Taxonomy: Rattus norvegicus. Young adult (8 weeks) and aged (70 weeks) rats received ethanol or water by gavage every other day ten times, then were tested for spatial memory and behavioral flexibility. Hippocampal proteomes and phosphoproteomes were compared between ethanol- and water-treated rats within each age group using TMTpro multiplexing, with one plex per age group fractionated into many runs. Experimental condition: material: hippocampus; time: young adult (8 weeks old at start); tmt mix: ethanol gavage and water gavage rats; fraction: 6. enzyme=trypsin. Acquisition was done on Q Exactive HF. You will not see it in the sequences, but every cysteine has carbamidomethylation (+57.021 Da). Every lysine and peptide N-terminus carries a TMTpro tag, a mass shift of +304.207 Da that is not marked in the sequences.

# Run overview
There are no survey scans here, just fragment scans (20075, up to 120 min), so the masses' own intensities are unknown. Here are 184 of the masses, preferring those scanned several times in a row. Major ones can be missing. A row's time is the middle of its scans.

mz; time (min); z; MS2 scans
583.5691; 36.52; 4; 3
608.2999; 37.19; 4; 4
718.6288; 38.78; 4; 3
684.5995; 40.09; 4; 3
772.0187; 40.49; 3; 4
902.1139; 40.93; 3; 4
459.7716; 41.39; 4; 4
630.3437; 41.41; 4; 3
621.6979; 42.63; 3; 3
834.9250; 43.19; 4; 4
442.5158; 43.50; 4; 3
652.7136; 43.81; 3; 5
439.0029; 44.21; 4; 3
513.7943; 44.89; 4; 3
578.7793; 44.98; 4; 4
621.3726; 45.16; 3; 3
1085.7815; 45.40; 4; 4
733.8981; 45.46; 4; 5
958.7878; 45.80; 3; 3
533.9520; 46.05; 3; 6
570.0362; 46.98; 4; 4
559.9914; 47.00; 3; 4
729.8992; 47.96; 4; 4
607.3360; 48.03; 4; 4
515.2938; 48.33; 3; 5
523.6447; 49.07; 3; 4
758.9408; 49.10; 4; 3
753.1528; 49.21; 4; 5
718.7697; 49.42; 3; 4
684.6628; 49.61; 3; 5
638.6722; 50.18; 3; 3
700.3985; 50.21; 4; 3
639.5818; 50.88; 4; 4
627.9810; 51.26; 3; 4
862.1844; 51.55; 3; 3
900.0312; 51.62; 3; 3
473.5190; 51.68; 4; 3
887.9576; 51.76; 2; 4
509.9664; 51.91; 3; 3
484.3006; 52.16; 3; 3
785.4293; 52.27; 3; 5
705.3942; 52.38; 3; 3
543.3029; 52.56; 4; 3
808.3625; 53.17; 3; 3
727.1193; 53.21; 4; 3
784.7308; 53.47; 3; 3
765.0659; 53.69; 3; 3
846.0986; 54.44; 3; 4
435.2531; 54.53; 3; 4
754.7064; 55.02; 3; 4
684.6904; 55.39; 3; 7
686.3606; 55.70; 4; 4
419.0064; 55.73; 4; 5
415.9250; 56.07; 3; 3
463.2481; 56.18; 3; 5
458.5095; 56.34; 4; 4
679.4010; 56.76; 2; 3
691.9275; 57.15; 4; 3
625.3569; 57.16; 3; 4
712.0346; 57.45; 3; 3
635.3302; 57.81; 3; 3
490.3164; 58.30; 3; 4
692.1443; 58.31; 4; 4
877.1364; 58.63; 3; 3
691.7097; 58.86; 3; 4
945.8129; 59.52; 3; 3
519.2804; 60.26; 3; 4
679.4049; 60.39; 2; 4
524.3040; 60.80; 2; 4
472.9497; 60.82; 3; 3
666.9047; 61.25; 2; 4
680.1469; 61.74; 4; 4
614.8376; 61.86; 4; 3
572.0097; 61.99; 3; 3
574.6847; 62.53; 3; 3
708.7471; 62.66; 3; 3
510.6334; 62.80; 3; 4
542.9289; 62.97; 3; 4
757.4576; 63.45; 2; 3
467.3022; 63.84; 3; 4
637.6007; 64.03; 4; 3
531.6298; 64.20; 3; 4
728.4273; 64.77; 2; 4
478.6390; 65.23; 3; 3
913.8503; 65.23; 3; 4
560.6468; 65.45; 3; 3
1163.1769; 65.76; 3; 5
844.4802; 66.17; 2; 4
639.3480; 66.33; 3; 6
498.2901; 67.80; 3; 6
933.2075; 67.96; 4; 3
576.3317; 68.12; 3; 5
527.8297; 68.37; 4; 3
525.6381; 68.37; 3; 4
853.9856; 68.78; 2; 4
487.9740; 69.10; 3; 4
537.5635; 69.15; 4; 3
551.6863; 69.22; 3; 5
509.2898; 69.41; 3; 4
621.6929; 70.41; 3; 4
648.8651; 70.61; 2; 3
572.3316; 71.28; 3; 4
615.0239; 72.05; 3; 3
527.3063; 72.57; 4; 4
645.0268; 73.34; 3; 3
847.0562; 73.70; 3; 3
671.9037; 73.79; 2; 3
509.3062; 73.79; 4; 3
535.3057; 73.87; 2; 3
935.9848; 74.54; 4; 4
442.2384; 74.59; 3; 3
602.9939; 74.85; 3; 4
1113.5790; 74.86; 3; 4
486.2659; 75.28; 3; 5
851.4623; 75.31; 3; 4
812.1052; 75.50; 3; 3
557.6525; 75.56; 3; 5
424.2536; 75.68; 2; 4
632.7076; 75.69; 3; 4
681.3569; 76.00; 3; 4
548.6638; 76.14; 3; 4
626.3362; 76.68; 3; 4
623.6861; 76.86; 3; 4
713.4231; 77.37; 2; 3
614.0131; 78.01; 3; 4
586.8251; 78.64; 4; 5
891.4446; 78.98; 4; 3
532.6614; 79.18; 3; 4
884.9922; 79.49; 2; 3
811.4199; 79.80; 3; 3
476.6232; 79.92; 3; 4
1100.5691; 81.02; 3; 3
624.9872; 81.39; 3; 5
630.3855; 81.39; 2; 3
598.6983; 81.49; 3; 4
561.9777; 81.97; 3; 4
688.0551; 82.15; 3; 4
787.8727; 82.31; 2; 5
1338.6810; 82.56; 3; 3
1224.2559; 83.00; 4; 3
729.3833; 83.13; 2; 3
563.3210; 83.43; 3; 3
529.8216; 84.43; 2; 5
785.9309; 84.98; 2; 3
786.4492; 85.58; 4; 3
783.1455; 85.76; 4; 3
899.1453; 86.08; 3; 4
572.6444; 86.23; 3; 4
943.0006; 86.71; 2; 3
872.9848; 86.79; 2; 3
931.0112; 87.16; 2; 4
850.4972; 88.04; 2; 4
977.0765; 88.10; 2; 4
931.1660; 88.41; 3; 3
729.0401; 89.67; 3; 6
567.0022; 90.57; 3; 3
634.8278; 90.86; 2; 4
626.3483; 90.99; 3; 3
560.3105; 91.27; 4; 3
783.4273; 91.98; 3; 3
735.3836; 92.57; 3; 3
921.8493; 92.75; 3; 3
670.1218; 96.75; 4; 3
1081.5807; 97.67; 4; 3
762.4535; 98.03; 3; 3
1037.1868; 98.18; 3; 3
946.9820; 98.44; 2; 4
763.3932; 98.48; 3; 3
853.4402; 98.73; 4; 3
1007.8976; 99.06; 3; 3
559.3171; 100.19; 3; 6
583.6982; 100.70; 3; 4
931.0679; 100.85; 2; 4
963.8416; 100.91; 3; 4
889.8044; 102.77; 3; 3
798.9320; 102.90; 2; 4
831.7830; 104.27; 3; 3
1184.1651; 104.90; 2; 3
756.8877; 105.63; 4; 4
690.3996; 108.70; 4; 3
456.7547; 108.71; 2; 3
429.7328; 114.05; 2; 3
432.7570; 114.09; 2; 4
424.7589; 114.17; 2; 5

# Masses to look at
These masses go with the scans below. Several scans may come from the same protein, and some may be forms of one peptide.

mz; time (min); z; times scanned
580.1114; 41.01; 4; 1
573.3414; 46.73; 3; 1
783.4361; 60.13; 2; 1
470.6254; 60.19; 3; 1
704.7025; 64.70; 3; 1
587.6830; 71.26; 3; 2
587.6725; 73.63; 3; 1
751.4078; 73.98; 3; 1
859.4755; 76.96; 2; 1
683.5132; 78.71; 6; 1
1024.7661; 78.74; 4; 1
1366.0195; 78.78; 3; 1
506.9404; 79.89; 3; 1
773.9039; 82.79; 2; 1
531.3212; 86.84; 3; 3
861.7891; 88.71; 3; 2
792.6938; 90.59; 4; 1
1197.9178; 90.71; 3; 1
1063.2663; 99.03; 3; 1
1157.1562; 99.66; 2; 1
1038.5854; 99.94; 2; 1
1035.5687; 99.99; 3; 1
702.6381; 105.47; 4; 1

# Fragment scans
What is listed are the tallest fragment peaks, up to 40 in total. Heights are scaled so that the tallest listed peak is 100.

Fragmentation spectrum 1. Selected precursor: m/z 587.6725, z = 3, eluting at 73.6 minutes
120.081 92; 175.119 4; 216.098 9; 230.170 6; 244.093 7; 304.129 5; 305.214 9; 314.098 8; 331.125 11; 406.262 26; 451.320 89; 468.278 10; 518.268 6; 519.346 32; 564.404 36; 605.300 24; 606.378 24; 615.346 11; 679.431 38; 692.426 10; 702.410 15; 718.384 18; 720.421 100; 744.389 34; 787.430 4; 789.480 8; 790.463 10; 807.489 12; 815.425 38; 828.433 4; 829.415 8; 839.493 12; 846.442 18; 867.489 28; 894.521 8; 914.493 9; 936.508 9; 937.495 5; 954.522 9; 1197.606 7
Proposed peptide: TISNFSQDIK, near certain
From: Plastin 1 (Pls1, A0A0G2QC04)
Assignments:
* 120.08 = immonium F
* 216.10 = internal-SQ
* 244.09 = internal-QD
* 305.21 = cleaved tag
* 331.13 = internal-SQD
* 406.26 = b1
* 451.32 = y1
* 519.35 = b2
* 564.40 = y2
* 606.38 = b3
* 679.43 = y3
* 692.43 = a4
* 702.41 = b4-H2O
* 720.42 = b4
* 789.48 = y4-H2O
* 790.46 = y4-NH3
* 807.49 = y4
* 839.49 = a5
* 867.49 = b5
* 894.52 = y5
* 936.51 = b6-H2O
* 937.50 = b6-NH3
* 954.52 = b6
* 1197.61 = b8

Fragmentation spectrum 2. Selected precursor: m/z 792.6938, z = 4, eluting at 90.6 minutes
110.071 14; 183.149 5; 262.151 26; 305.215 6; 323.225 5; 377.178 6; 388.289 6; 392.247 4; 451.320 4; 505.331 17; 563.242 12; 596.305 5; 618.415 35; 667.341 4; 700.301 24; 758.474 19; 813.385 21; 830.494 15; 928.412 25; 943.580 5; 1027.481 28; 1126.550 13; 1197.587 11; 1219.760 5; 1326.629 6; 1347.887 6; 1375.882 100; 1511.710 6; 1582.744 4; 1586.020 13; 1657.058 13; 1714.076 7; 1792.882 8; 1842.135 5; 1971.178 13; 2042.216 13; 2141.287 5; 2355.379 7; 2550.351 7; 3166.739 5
Proposed peptide: SLIPDIKPLAGQEAVVDLHADDSR, near certain
From: Apoptotic chromatin condensation inducer in the nucleus (Acin1, E9PST5)
Assignments:
* 110.07 = immonium H
* 262.15 = y2
* 305.22 = cleaved tag
* 377.18 = y3
* 392.25 = b1
* 505.33 = b2
* 563.24 = y5
* 596.31 = internal-PLAGQE
* 618.42 = b3
* 700.30 = y6
* 758.47 = internal-PDIK
* 813.39 = y7
* 830.49 = b5
* 928.41 = y8
* 943.58 = b6
* 1027.48 = y9
* 1126.55 = y10
* 1197.59 = y11
* 1326.63 = y12
* 1347.89 = a7
* 1375.88 = b7
* 1511.71 = y14
* 1582.74 = y15
* 1586.02 = b9
* 1657.06 = b10
* 1714.08 = b11
* 1792.88 = y17
* 1842.14 = b12
* 1971.18 = b13
* 2042.22 = b14
* 2141.29 = b15
* 2355.38 = b17
* 2550.35 = y21

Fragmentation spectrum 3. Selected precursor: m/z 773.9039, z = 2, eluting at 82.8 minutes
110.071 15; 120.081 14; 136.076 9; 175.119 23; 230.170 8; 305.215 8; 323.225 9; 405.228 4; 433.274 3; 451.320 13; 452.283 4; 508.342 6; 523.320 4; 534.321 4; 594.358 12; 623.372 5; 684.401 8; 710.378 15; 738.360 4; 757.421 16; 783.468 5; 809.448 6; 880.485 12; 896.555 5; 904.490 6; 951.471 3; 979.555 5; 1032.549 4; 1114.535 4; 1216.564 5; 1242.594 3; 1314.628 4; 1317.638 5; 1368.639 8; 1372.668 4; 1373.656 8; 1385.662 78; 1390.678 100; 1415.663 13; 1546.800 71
Proposed peptide: GAYNVAVMFDR, near certain
From: Zinc finger, SWIM-type containing 8 (Zswim8, A0A8I6B124)
Assignments:
* 120.08 = immonium F
* 136.08 = immonium Y
* 175.12 = y1
* 305.22 = cleaved tag
* 433.27 = b2
* 710.38 = b4
* 738.36 = y6
* 809.45 = b5
* 880.49 = b6
* 951.47 = y8
* 979.56 = b7
* 1114.54 = y9
* 1546.80 = p

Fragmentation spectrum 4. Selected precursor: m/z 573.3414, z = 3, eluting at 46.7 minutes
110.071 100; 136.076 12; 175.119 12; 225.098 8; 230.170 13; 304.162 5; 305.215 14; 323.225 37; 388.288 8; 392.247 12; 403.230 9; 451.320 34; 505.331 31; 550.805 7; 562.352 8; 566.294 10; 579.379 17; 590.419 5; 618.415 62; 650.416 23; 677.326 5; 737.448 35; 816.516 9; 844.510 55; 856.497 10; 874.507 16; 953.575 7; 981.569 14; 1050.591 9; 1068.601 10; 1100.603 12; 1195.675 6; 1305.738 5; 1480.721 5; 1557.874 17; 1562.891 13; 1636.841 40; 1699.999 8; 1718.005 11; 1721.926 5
Proposed peptide: SILPEHSAQK, near certain
From: Apoptotic chromatin condensation inducer in the nucleus (Acin1, E9PST5)
Assignments:
* 110.07 = immonium H
* 225.10 = internal-HS
* 305.22 = cleaved tag
* 392.25 = b1
* 451.32 = y1
* 505.33 = b2
* 550.81 = y7^2+
* 562.35 = y2-NH3
* 579.38 = y2
* 590.42 = a3
* 618.42 = b3
* 650.42 = y3
* 737.45 = y4
* 816.52 = a5
* 844.51 = b5
* 856.50 = y5-H2O
* 874.51 = y5
* 953.58 = a6
* 981.57 = b6
* 1050.59 = b7-H2O
* 1068.60 = b7
* 1100.60 = y7
* 1195.68 = y8-H2O
* 1718.01 = p

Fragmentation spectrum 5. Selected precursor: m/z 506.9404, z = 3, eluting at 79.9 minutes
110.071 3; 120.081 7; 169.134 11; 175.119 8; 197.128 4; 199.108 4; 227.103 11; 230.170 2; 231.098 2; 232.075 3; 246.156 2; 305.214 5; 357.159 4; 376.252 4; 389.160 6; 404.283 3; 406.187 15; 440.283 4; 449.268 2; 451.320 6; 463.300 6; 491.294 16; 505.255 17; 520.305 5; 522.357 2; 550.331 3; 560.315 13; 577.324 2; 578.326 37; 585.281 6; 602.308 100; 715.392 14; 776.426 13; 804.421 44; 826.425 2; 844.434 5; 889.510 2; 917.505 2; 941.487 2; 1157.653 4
Proposed peptide: WSPELPVCAR, near certain
From: Beta-2-glycoprotein 1 (Apoh, A6HK92)
Assignments:
* 169.13 = internal-PV-CO
* 175.12 = y1
* 197.13 = internal-PV
* 199.11 = internal-PE-CO
* 227.10 = internal-PE
* 232.08 = internal-CA
* 246.16 = y2
* 305.21 = cleaved tag
* 357.16 = internal-PVC
* 389.16 = y3-NH3
* 406.19 = y3
* 463.30 = a1
* 491.29 = b1
* 505.26 = y4
* 550.33 = a2
* 560.32 = b2-H2O
* 578.33 = b2
* 585.28 = y5-NH3
* 602.31 = y5
* 715.39 = y6
* 776.43 = a4
* 804.42 = b4
* 826.43 = y7-H2O
* 844.43 = y7
* 889.51 = a5
* 917.51 = b5
* 941.49 = y8

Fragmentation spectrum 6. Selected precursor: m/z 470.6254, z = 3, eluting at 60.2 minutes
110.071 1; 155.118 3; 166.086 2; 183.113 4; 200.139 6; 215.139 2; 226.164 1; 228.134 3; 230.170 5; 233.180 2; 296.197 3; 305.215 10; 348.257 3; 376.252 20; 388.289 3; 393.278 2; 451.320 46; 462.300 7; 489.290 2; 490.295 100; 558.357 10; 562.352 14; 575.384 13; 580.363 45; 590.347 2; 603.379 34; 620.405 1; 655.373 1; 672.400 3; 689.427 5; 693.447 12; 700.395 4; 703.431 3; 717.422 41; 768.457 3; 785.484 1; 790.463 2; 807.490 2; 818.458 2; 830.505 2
Proposed peptide: ANINIEK, near certain
From: Ras-related protein Rab-10 (Rab10, P35281)
Assignments:
* 200.14 = internal-NI-CO
* 226.16 = y1^2+
* 228.13 = internal-NI
* 305.22 = cleaved tag
* 348.26 = a1
* 376.25 = b1
* 451.32 = y1
* 462.30 = a2
* 490.30 = b2
* 562.35 = y2-H2O
* 575.38 = a3
* 580.36 = y2
* 603.38 = b3
* 689.43 = a4
* 693.45 = y3
* 700.40 = b4-NH3
* 717.42 = b4
* 790.46 = y4-NH3
* 807.49 = y4
* 830.51 = b5

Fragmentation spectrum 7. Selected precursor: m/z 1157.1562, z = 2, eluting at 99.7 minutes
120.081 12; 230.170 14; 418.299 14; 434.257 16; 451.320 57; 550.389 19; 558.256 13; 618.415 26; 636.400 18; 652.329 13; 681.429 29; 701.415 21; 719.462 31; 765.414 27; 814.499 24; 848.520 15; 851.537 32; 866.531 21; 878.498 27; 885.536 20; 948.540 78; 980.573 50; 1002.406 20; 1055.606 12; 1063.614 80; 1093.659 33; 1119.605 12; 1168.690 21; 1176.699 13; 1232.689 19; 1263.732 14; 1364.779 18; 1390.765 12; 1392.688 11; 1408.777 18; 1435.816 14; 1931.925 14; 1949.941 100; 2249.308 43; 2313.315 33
Proposed peptide: EM[Oxidation]ALLATSLPDGIMVK, near certain
From: (E3-independent) E2 ubiquitin-conjugating enzyme (Ube2o, A0A8I6A0W6)
Assignments:
* 434.26 = b1
* 451.32 = y1
* 550.39 = y2
* 652.33 = b3
* 681.43 = y3
* 701.42 = b4-CH4SO
* 765.41 = b4
* 814.50 = b5-CH4SO
* 851.54 = y5
* 878.50 = b5
* 885.54 = b6-CH4SO
* 1063.61 = y7
* 1119.61 = b8-H2O
* 1176.70 = y8
* 1232.69 = b9-H2O
* 1263.73 = y9
* 1364.78 = y10
* 1435.82 = y11
* 2313.32 = p

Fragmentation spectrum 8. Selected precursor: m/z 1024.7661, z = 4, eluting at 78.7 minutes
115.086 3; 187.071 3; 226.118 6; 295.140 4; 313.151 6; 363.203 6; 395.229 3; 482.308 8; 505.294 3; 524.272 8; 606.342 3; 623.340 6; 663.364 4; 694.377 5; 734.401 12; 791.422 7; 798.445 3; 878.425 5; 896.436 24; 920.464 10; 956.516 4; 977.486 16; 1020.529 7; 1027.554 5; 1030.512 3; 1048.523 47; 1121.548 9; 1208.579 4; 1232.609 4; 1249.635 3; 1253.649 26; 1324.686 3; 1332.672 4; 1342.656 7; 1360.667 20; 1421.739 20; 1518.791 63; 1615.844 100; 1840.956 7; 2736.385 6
Proposed peptide: AETGAGEGAPSQPPTVEVASDPQPPPAPEASASASAPPLR, near certain
From: Synaptic vesicle membrane protein VAT-1 homolog (Vat1, Q3MIE4)
Assignments:
* 187.07 = internal-GE
* 226.12 = internal-QP
* 295.14 = internal-PSQ-H2O
* 313.15 = internal-PSQ
* 363.20 = internal-PPPA
* 395.23 = internal-PPTV
* 482.31 = y4
* 505.29 = b2
* 524.27 = internal-PPTVE
* 606.34 = b3
* 623.34 = internal-PPTVEV
* 663.36 = b4
* 734.40 = b5
* 791.42 = b6
* 798.45 = y8
* 920.46 = b7
* 956.52 = y10
* 977.49 = b8
* 1020.53 = a9
* 1027.55 = y11
* 1030.51 = b9-H2O
* 1048.52 = b9
* 1232.61 = b11
* 1253.65 = y13
* 1324.69 = y14
* 1332.67 = a12
* 1342.66 = b12-H2O
* 1360.67 = b12
* 1421.74 = y15
* 1518.79 = y16
* 1615.84 = y17
* 1840.96 = y19
* 2736.39 = y28

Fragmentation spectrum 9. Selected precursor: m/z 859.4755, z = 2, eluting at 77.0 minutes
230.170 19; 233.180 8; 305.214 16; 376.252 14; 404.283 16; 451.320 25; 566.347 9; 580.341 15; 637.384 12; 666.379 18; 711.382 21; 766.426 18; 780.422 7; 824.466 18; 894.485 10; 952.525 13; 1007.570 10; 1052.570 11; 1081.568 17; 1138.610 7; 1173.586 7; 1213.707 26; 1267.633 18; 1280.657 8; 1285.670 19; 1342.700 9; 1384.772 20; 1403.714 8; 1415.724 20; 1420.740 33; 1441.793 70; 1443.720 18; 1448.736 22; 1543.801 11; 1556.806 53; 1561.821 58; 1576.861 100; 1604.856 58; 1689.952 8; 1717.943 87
Proposed peptide: AGFMLQEADK, near certain
From: Plastin 1 (Pls1, A0A0G2QC04)
Assignments:
* 305.21 = cleaved tag
* 376.25 = b1
* 451.32 = y1
* 566.35 = y2
* 580.34 = b3
* 637.38 = y3
* 711.38 = b4
* 766.43 = y4
* 824.47 = b5
* 894.49 = y5
* 952.53 = b6
* 1007.57 = y6
* 1081.57 = b7
* 1138.61 = y7
* 1267.63 = b9
* 1285.67 = y8
* 1342.70 = y9
* 1717.94 = p

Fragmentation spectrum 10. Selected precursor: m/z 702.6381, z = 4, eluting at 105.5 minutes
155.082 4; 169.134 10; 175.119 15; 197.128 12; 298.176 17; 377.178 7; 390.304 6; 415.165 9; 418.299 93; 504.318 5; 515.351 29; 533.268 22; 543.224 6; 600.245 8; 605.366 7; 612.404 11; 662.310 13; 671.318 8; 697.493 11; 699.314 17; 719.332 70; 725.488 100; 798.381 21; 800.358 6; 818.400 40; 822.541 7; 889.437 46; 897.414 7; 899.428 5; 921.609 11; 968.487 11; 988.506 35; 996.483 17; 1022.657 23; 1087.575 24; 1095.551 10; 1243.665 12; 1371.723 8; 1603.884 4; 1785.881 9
Proposed peptide: LPPLPVTPGMEGAGVVVAVGEGVSDR, near certain
From: Synaptic vesicle membrane protein VAT-1 homolog (Vat1, Q3MIE4)
Assignments:
* 155.08 = internal-PG
* 169.13 = internal-PV-CO
* 175.12 = y1
* 197.13 = internal-PV
* 298.18 = internal-PVT
* 377.18 = y3
* 390.30 = a1
* 415.17 = internal-PGME
* 418.30 = b1
* 504.32 = internal-PPLPV
* 515.35 = b2
* 533.27 = y5
* 543.22 = internal-PGMEGA
* 605.37 = internal-PPLPVT
* 612.40 = b3
* 662.31 = y6
* 697.49 = a4
* 719.33 = y7
* 725.49 = b4
* 818.40 = y8
* 822.54 = b5
* 889.44 = y9
* 921.61 = b6
* 988.51 = y10
* 1022.66 = b7
* 1087.58 = y11
* 1243.67 = y13
* 1371.72 = y15
* 1603.88 = b14-H2O
* 1785.88 = y19

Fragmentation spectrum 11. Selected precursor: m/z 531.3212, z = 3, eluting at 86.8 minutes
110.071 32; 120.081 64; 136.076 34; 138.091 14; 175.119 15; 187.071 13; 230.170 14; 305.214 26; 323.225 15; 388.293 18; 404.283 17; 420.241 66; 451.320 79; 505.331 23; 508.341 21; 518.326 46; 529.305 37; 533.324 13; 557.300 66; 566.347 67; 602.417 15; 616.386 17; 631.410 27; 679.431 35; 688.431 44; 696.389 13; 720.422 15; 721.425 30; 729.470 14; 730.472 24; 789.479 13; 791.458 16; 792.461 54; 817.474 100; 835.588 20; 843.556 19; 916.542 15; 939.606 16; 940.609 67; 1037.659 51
Proposed peptide: DHPPLLLDVLR, very likely
From: Peroxisomal biogenesis factor 11 beta (Pex11b, Q4KM24)
Assignments:
* 110.07 = immonium H
* 175.12 = y1
* 305.21 = cleaved tag
* 420.24 = b1
* 518.33 = y9^2+
* 529.31 = a2
* 557.30 = b2

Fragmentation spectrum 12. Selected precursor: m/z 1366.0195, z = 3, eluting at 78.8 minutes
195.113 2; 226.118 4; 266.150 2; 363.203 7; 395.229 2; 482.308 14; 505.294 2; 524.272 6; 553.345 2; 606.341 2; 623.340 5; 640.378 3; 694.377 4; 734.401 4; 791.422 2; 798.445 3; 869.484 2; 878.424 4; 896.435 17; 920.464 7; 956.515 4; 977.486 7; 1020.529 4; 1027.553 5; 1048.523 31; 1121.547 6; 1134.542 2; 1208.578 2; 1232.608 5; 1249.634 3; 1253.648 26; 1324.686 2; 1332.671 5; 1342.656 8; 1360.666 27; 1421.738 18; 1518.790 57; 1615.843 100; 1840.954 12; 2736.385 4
Same neutral mass as scan 8, at another charge and at about the same time. The peaks in common include that scan's y11, y13, y14, y15, y16, y17, y19 and y28.
Proposed peptide: AETGAGEGAPSQPPTVEVASDPQPPPAPEASASASAPPLR, near certain
From: Synaptic vesicle membrane protein VAT-1 homolog (Vat1, Q3MIE4)
Assignments:
* 195.11 = internal-PP
* 226.12 = internal-QP
* 266.15 = internal-PPA
* 363.20 = internal-PPPA
* 395.23 = internal-PPTV
* 482.31 = y4
* 505.29 = b2
* 524.27 = internal-PPTVE
* 553.35 = y5
* 606.34 = b3
* 623.34 = internal-PPTVEV
* 640.38 = y6
* 734.40 = b5
* 791.42 = b6
* 798.45 = y8
* 869.48 = y9
* 920.46 = b7
* 956.52 = y10
* 977.49 = b8
* 1020.53 = a9
* 1027.55 = y11
* 1048.52 = b9
* 1232.61 = b11
* 1253.65 = y13
* 1324.69 = y14
* 1332.67 = a12
* 1342.66 = b12-H2O
* 1360.67 = b12
* 1421.74 = y15
* 1518.79 = y16
* 1615.84 = y17
* 1840.95 = y19
* 2736.39 = y28

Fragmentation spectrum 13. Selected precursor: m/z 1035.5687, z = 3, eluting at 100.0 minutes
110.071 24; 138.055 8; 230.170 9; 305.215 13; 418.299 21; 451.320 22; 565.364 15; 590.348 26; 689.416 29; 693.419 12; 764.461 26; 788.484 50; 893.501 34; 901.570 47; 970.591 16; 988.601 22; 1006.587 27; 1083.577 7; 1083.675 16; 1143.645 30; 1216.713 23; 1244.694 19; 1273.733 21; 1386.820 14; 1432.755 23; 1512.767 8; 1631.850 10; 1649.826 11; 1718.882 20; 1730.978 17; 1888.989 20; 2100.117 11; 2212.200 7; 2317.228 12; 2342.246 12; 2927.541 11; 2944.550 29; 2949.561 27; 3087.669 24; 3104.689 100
Proposed peptide: IGDVVLSIDGISAQGMTHLEAQNK, near certain
From: PDZ and LIM domain protein 5 (Pdlim5, Q62920)
Assignments:
* 110.07 = immonium H
* 305.22 = cleaved tag
* 418.30 = b1
* 451.32 = y1
* 565.36 = y2
* 590.35 = b3
* 689.42 = b4
* 693.42 = y3
* 764.46 = y4
* 788.48 = b5
* 893.50 = y5
* 901.57 = b6
* 970.59 = b7-H2O
* 988.60 = b7
* 1006.59 = y6
* 1083.68 = b8-H2O
* 1143.65 = y7
* 1216.71 = b9
* 1244.69 = y8
* 1273.73 = b10
* 1386.82 = b11
* 1432.76 = y10
* 1631.85 = y12
* 1718.88 = y13
* 1888.99 = y15
* 2212.20 = b19
* 2317.23 = y19
* 3104.69 = p

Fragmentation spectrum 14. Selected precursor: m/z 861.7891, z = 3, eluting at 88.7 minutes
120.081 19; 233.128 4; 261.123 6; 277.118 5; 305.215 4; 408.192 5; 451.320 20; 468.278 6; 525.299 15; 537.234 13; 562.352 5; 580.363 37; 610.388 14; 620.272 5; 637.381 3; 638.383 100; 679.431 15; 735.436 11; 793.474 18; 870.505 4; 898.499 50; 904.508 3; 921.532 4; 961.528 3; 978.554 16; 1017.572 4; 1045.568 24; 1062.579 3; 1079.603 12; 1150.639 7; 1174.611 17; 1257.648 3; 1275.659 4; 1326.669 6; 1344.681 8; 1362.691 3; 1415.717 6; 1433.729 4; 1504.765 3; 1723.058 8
Proposed peptide: YGIPYFETSAATGQNVEK, near certain
From: Ras-related protein Rab-27B (Rab27b, Q99P74)
Assignments:
* 120.08 = immonium F
* 233.13 = internal-PY-CO
* 261.12 = internal-PY
* 277.12 = internal-FE
* 305.22 = cleaved tag
* 408.19 = internal-PYF
* 451.32 = y1
* 468.28 = b1
* 525.30 = b2
* 537.23 = internal-PYFE
* 562.35 = y2-H2O
* 580.36 = y2
* 610.39 = a3
* 638.38 = b3
* 679.43 = y3
* 735.44 = b4
* 793.47 = y4
* 870.51 = a5
* 898.50 = b5
* 904.51 = y5-NH3
* 921.53 = y5
* 961.53 = y6-NH3
* 978.55 = y6
* 1017.57 = a6
* 1045.57 = b6
* 1062.58 = y7-NH3
* 1079.60 = y7
* 1150.64 = y8
* 1174.61 = b7
* 1257.65 = b8-H2O
* 1275.66 = b8
* 1344.68 = b9-H2O
* 1362.69 = b9
* 1415.72 = b10-H2O
* 1433.73 = b10
* 1504.77 = b11

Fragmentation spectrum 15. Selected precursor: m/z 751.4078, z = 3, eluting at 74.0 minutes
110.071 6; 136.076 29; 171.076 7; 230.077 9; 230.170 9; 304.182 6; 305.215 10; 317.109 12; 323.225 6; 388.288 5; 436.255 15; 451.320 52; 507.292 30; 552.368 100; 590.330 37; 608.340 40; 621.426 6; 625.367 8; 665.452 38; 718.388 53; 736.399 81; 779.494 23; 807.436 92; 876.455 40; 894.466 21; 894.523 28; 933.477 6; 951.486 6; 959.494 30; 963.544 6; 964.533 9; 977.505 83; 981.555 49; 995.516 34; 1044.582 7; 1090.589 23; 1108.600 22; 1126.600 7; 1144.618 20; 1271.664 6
Proposed peptide: unidentified

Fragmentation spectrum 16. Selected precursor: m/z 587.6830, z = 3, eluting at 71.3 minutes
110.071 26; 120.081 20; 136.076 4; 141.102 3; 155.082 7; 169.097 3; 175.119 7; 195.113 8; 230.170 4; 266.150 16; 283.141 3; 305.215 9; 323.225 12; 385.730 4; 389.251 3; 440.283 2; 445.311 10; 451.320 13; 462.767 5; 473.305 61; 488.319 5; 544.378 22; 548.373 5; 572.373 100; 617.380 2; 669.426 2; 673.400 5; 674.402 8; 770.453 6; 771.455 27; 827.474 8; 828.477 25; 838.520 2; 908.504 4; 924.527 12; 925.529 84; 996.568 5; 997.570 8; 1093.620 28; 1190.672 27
Proposed peptide: PAVPPAPGPGQVTLR, near certain
From: Synaptic vesicle membrane protein VAT-1 homolog (Vat1, Q3MIE4)
Assignments:
* 141.10 = internal-PA-CO
* 155.08 = internal-PG
* 169.10 = internal-PA
* 175.12 = y1
* 195.11 = internal-PP
* 266.15 = internal-PPA
* 283.14 = internal-PGQ
* 305.22 = cleaved tag
* 385.73 = y7^2+
* 389.25 = y3
* 445.31 = a2
* 462.77 = y9^2+
* 473.31 = b2
* 488.32 = y4
* 544.38 = a3
* 572.37 = b3
* 669.43 = b4
* 673.40 = y6
* 770.45 = y7
* 827.47 = y8
* 924.53 = y9

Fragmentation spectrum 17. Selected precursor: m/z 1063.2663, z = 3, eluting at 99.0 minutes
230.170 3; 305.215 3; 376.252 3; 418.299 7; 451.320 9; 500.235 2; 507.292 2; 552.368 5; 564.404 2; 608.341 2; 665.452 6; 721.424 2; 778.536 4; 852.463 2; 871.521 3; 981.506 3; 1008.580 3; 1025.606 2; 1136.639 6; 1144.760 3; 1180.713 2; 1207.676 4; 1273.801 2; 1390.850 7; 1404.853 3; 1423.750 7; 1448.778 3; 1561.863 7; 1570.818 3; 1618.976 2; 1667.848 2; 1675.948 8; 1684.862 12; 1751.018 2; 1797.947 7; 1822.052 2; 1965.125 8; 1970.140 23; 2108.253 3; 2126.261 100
Proposed peptide: IPVQEHQATDFNLPLSSDIILTK, near certain
From: Lysosomal-trafficking regulator (Lyst, A0A8I6B436)
Assignments:
* 305.22 = cleaved tag
* 418.30 = b1
* 451.32 = y1
* 500.24 = internal-PLSSD
* 552.37 = y2
* 665.45 = y3
* 778.54 = y4
* 871.52 = b5
* 1008.58 = b6
* 1136.64 = b7
* 1180.71 = y8
* 1207.68 = b8
* 1390.85 = y10
* 1423.75 = b10
* 1570.82 = b11
* 1667.85 = b12-NH3
* 1684.86 = b12
* 1797.95 = b13

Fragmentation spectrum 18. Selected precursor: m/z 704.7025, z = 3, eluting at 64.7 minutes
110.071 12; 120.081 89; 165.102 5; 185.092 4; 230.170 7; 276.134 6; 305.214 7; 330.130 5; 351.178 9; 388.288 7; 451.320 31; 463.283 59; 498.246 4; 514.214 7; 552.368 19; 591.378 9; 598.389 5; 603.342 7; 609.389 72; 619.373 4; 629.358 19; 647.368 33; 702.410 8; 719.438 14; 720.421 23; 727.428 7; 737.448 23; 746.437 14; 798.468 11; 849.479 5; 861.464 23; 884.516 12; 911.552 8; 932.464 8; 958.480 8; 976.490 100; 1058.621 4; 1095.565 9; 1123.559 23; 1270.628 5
Proposed peptide: no peptide assigned

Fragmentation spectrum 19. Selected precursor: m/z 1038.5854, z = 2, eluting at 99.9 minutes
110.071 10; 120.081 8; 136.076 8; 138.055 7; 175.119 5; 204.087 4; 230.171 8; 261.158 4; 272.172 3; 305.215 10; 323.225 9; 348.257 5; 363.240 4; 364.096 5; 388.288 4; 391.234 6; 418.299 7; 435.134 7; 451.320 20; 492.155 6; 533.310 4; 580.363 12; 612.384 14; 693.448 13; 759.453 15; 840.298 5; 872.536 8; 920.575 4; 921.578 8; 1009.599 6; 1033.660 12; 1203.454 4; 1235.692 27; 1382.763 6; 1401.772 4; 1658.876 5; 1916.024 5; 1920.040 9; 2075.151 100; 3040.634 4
Proposed peptide: IAADITQAVSLSQGLER, toss-up
From: Lysosomal-trafficking regulator (Lyst, A0A8I6B436), if the peptide is right
Assignments:
* 175.12 = y1
* 305.22 = cleaved tag
* 418.30 = b1
* 1401.77 = y13
* 1658.88 = y16

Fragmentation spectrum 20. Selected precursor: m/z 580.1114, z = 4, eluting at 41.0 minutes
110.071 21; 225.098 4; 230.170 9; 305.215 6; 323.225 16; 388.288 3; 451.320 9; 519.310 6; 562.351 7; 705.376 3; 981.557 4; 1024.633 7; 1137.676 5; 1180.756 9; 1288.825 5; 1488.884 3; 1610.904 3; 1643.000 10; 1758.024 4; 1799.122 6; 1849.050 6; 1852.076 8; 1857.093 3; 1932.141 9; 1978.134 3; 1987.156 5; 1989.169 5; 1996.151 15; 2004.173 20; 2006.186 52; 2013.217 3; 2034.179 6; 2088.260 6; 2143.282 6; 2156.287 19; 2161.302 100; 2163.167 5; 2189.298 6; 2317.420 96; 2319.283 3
Proposed peptide: VDGEKPAEKK, very likely
From: Ras-related protein Rab-27B (Rab27b, Q99P74)
Assignments:
* 305.22 = cleaved tag
* 451.32 = y1
* 519.31 = b2
* 705.38 = b4
* 1137.68 = b5
* 1180.76 = y5
* 1799.12 = y8
* 2317.42 = p

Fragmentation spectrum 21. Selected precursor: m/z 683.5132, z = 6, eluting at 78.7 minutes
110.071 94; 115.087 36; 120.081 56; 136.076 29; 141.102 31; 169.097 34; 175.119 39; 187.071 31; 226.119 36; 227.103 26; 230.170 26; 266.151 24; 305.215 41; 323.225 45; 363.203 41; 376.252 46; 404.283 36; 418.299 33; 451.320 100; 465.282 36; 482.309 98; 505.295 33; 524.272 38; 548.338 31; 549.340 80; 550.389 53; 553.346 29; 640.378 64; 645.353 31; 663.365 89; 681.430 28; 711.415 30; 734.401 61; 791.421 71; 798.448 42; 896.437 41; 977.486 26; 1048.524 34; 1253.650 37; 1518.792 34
Same neutral mass as scan 8, at another charge and at about the same time. The peaks in common include scan 8's b5, b6, b8, b9, y4, y8, y13 and y16.
Proposed peptide: AETGAGEGAPSQPPTVEVASDPQPPPAPEASASASAPPLR, very likely
From: Synaptic vesicle membrane protein VAT-1 homolog (Vat1, Q3MIE4)
Assignments:
* 141.10 = internal-AP-CO
* 169.10 = internal-AP
* 175.12 = y1
* 187.07 = internal-GE
* 226.12 = internal-QP
* 227.10 = internal-PE
* 266.15 = internal-PPA
* 305.22 = cleaved tag
* 363.20 = internal-PPPA
* 376.25 = b1
* 465.28 = y4-NH3
* 482.31 = y4
* 505.30 = b2
* 524.27 = internal-PPTVE
* 553.35 = y5
* 640.38 = y6
* 645.35 = b4-H2O
* 663.37 = b4
* 711.42 = y7
* 734.40 = b5
* 791.42 = b6
* 798.45 = y8
* 977.49 = b8
* 1048.52 = b9
* 1253.65 = y13
* 1518.79 = y16

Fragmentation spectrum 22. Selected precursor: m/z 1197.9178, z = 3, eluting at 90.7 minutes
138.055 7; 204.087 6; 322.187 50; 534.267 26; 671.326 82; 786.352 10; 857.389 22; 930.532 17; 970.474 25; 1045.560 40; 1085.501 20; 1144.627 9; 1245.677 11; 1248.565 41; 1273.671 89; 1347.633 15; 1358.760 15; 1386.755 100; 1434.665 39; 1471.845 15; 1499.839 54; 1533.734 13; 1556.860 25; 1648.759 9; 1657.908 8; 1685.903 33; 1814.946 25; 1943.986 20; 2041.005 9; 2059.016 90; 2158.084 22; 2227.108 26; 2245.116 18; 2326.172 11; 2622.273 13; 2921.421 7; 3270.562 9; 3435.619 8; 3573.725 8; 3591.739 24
Proposed peptide: LRPSGDDVELIGEEEDVSVYDIADHPDFR, near certain
From: (E3-independent) E2 ubiquitin-conjugating enzyme (Ube2o, A0A8I6A0W6)
Assignments:
* 322.19 = y2
* 534.27 = y4
* 671.33 = y5
* 786.35 = y6
* 857.39 = y7
* 930.53 = b6
* 970.47 = y8
* 1045.56 = b7
* 1085.50 = y9
* 1144.63 = b8
* 1245.68 = a9
* 1248.57 = y10
* 1273.67 = b9
* 1347.63 = y11
* 1358.76 = a10
* 1386.76 = b10
* 1434.67 = y12
* 1471.85 = a11
* 1499.84 = b11
* 1533.73 = y13
* 1556.86 = b12
* 1648.76 = y14
* 1657.91 = a13
* 1685.90 = b13
* 1814.95 = b14
* 1943.99 = b15
* 2041.01 = b16-H2O
* 2059.02 = b16
* 2158.08 = b17
* 2227.11 = b18-H2O
* 2245.12 = b18
* 2326.17 = b19-H2O
* 2622.27 = b21
* 2921.42 = b24
* 3270.56 = b27
* 3591.74 = p

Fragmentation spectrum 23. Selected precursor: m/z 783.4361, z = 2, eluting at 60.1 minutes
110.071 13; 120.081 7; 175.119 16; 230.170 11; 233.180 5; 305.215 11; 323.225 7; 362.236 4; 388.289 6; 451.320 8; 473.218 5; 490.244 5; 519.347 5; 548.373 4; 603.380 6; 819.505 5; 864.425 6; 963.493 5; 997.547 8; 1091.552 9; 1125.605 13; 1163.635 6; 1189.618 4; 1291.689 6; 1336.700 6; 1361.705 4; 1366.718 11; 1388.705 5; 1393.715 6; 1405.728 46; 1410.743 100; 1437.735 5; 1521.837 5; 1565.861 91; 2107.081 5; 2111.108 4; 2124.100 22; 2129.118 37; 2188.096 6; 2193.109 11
Proposed peptide: GIQVTATTPSMR, very likely
From: Bridge-like lipid transfer protein family member 1 (Bltp1, F1LVK0)
Assignments:
* 175.12 = y1
* 305.22 = cleaved tag
* 362.24 = b1
* 473.22 = y4-NH3
* 490.24 = y4
* 603.38 = b3
* 864.43 = y8
* 963.49 = y9
* 1091.55 = y10
* 1565.86 = p

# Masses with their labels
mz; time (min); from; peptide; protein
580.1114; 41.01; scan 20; VDGEKPAEKK; Rab27b
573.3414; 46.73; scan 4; SILPEHSAQK; Acin1
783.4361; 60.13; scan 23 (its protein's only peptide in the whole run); GIQVTATTPSMR; Bltp1 (rests on one peptide)
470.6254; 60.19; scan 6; ANINIEK; Rab10
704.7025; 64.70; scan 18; unassigned; -
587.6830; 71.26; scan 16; PAVPPAPGPGQVTLR; Vat1
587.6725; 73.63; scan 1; TISNFSQDIK; Pls1
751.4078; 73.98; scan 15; unassigned; -
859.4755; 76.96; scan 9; AGFMLQEADK; Pls1
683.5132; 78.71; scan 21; AETGAGEGAPSQPPTVEVASDPQPPPAPEASASASAPPLR; Vat1
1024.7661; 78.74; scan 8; AETGAGEGAPSQPPTVEVASDPQPPPAPEASASASAPPLR; Vat1
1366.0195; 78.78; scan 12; AETGAGEGAPSQPPTVEVASDPQPPPAPEASASASAPPLR; Vat1
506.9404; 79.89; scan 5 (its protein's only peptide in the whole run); WSPELPVCAR; Apoh (rests on one peptide)
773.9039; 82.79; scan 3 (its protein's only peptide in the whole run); GAYNVAVMFDR; Zswim8 (rests on one peptide)
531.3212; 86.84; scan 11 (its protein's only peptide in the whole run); DHPPLLLDVLR; Pex11b (rests on one peptide)
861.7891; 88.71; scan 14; YGIPYFETSAATGQNVEK; Rab27b
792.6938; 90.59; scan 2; SLIPDIKPLAGQEAVVDLHADDSR; Acin1
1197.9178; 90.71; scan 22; LRPSGDDVELIGEEEDVSVYDIADHPDFR; Ube2o
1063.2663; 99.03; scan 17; IPVQEHQATDFNLPLSSDIILTK; Lyst
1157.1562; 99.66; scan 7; EM[Oxidation]ALLATSLPDGIMVK; Ube2o
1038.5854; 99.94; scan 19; IAADITQAVSLSQGLER (uncertain); Lyst, if the peptide is right
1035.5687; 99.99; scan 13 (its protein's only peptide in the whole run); IGDVVLSIDGISAQGMTHLEAQNK; Pdlim5 (rests on one peptide)
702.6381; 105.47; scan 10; LPPLPVTPGMEGAGVVVAVGEGVSDR; Vat1

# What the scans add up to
- Scans 1 and 9: 2 peptides of Plastin 1 (Pls1, A0A0G2QC04). These scans cover residues 287-296 and 336-345 of its 637 residues.
- Scans 2 and 4: 2 peptides of Apoptotic chromatin condensation inducer in the nucleus (Acin1, E9PST5). These scans cover residues 508-517 and 874-897 of its 1339 residues.
- Scans 7 and 22: 2 peptides of (E3-independent) E2 ubiquitin-conjugating enzyme (Ube2o, A0A8I6A0W6). These scans cover residues 622-650 and 961-976 of its 1291 residues.
- Scans 8, 10, 12, 16 and 21: 3 peptides of Synaptic vesicle membrane protein VAT-1 homolog (Vat1, Q3MIE4). These scans cover residues 21-60, 79-93 and 114-139 of its 404 residues.
- Scans 14 and 20: 2 peptides of Ras-related protein Rab-27B (Rab27b, Q99P74). These scans cover residues 155-172 and 206-215 of its 218 residues.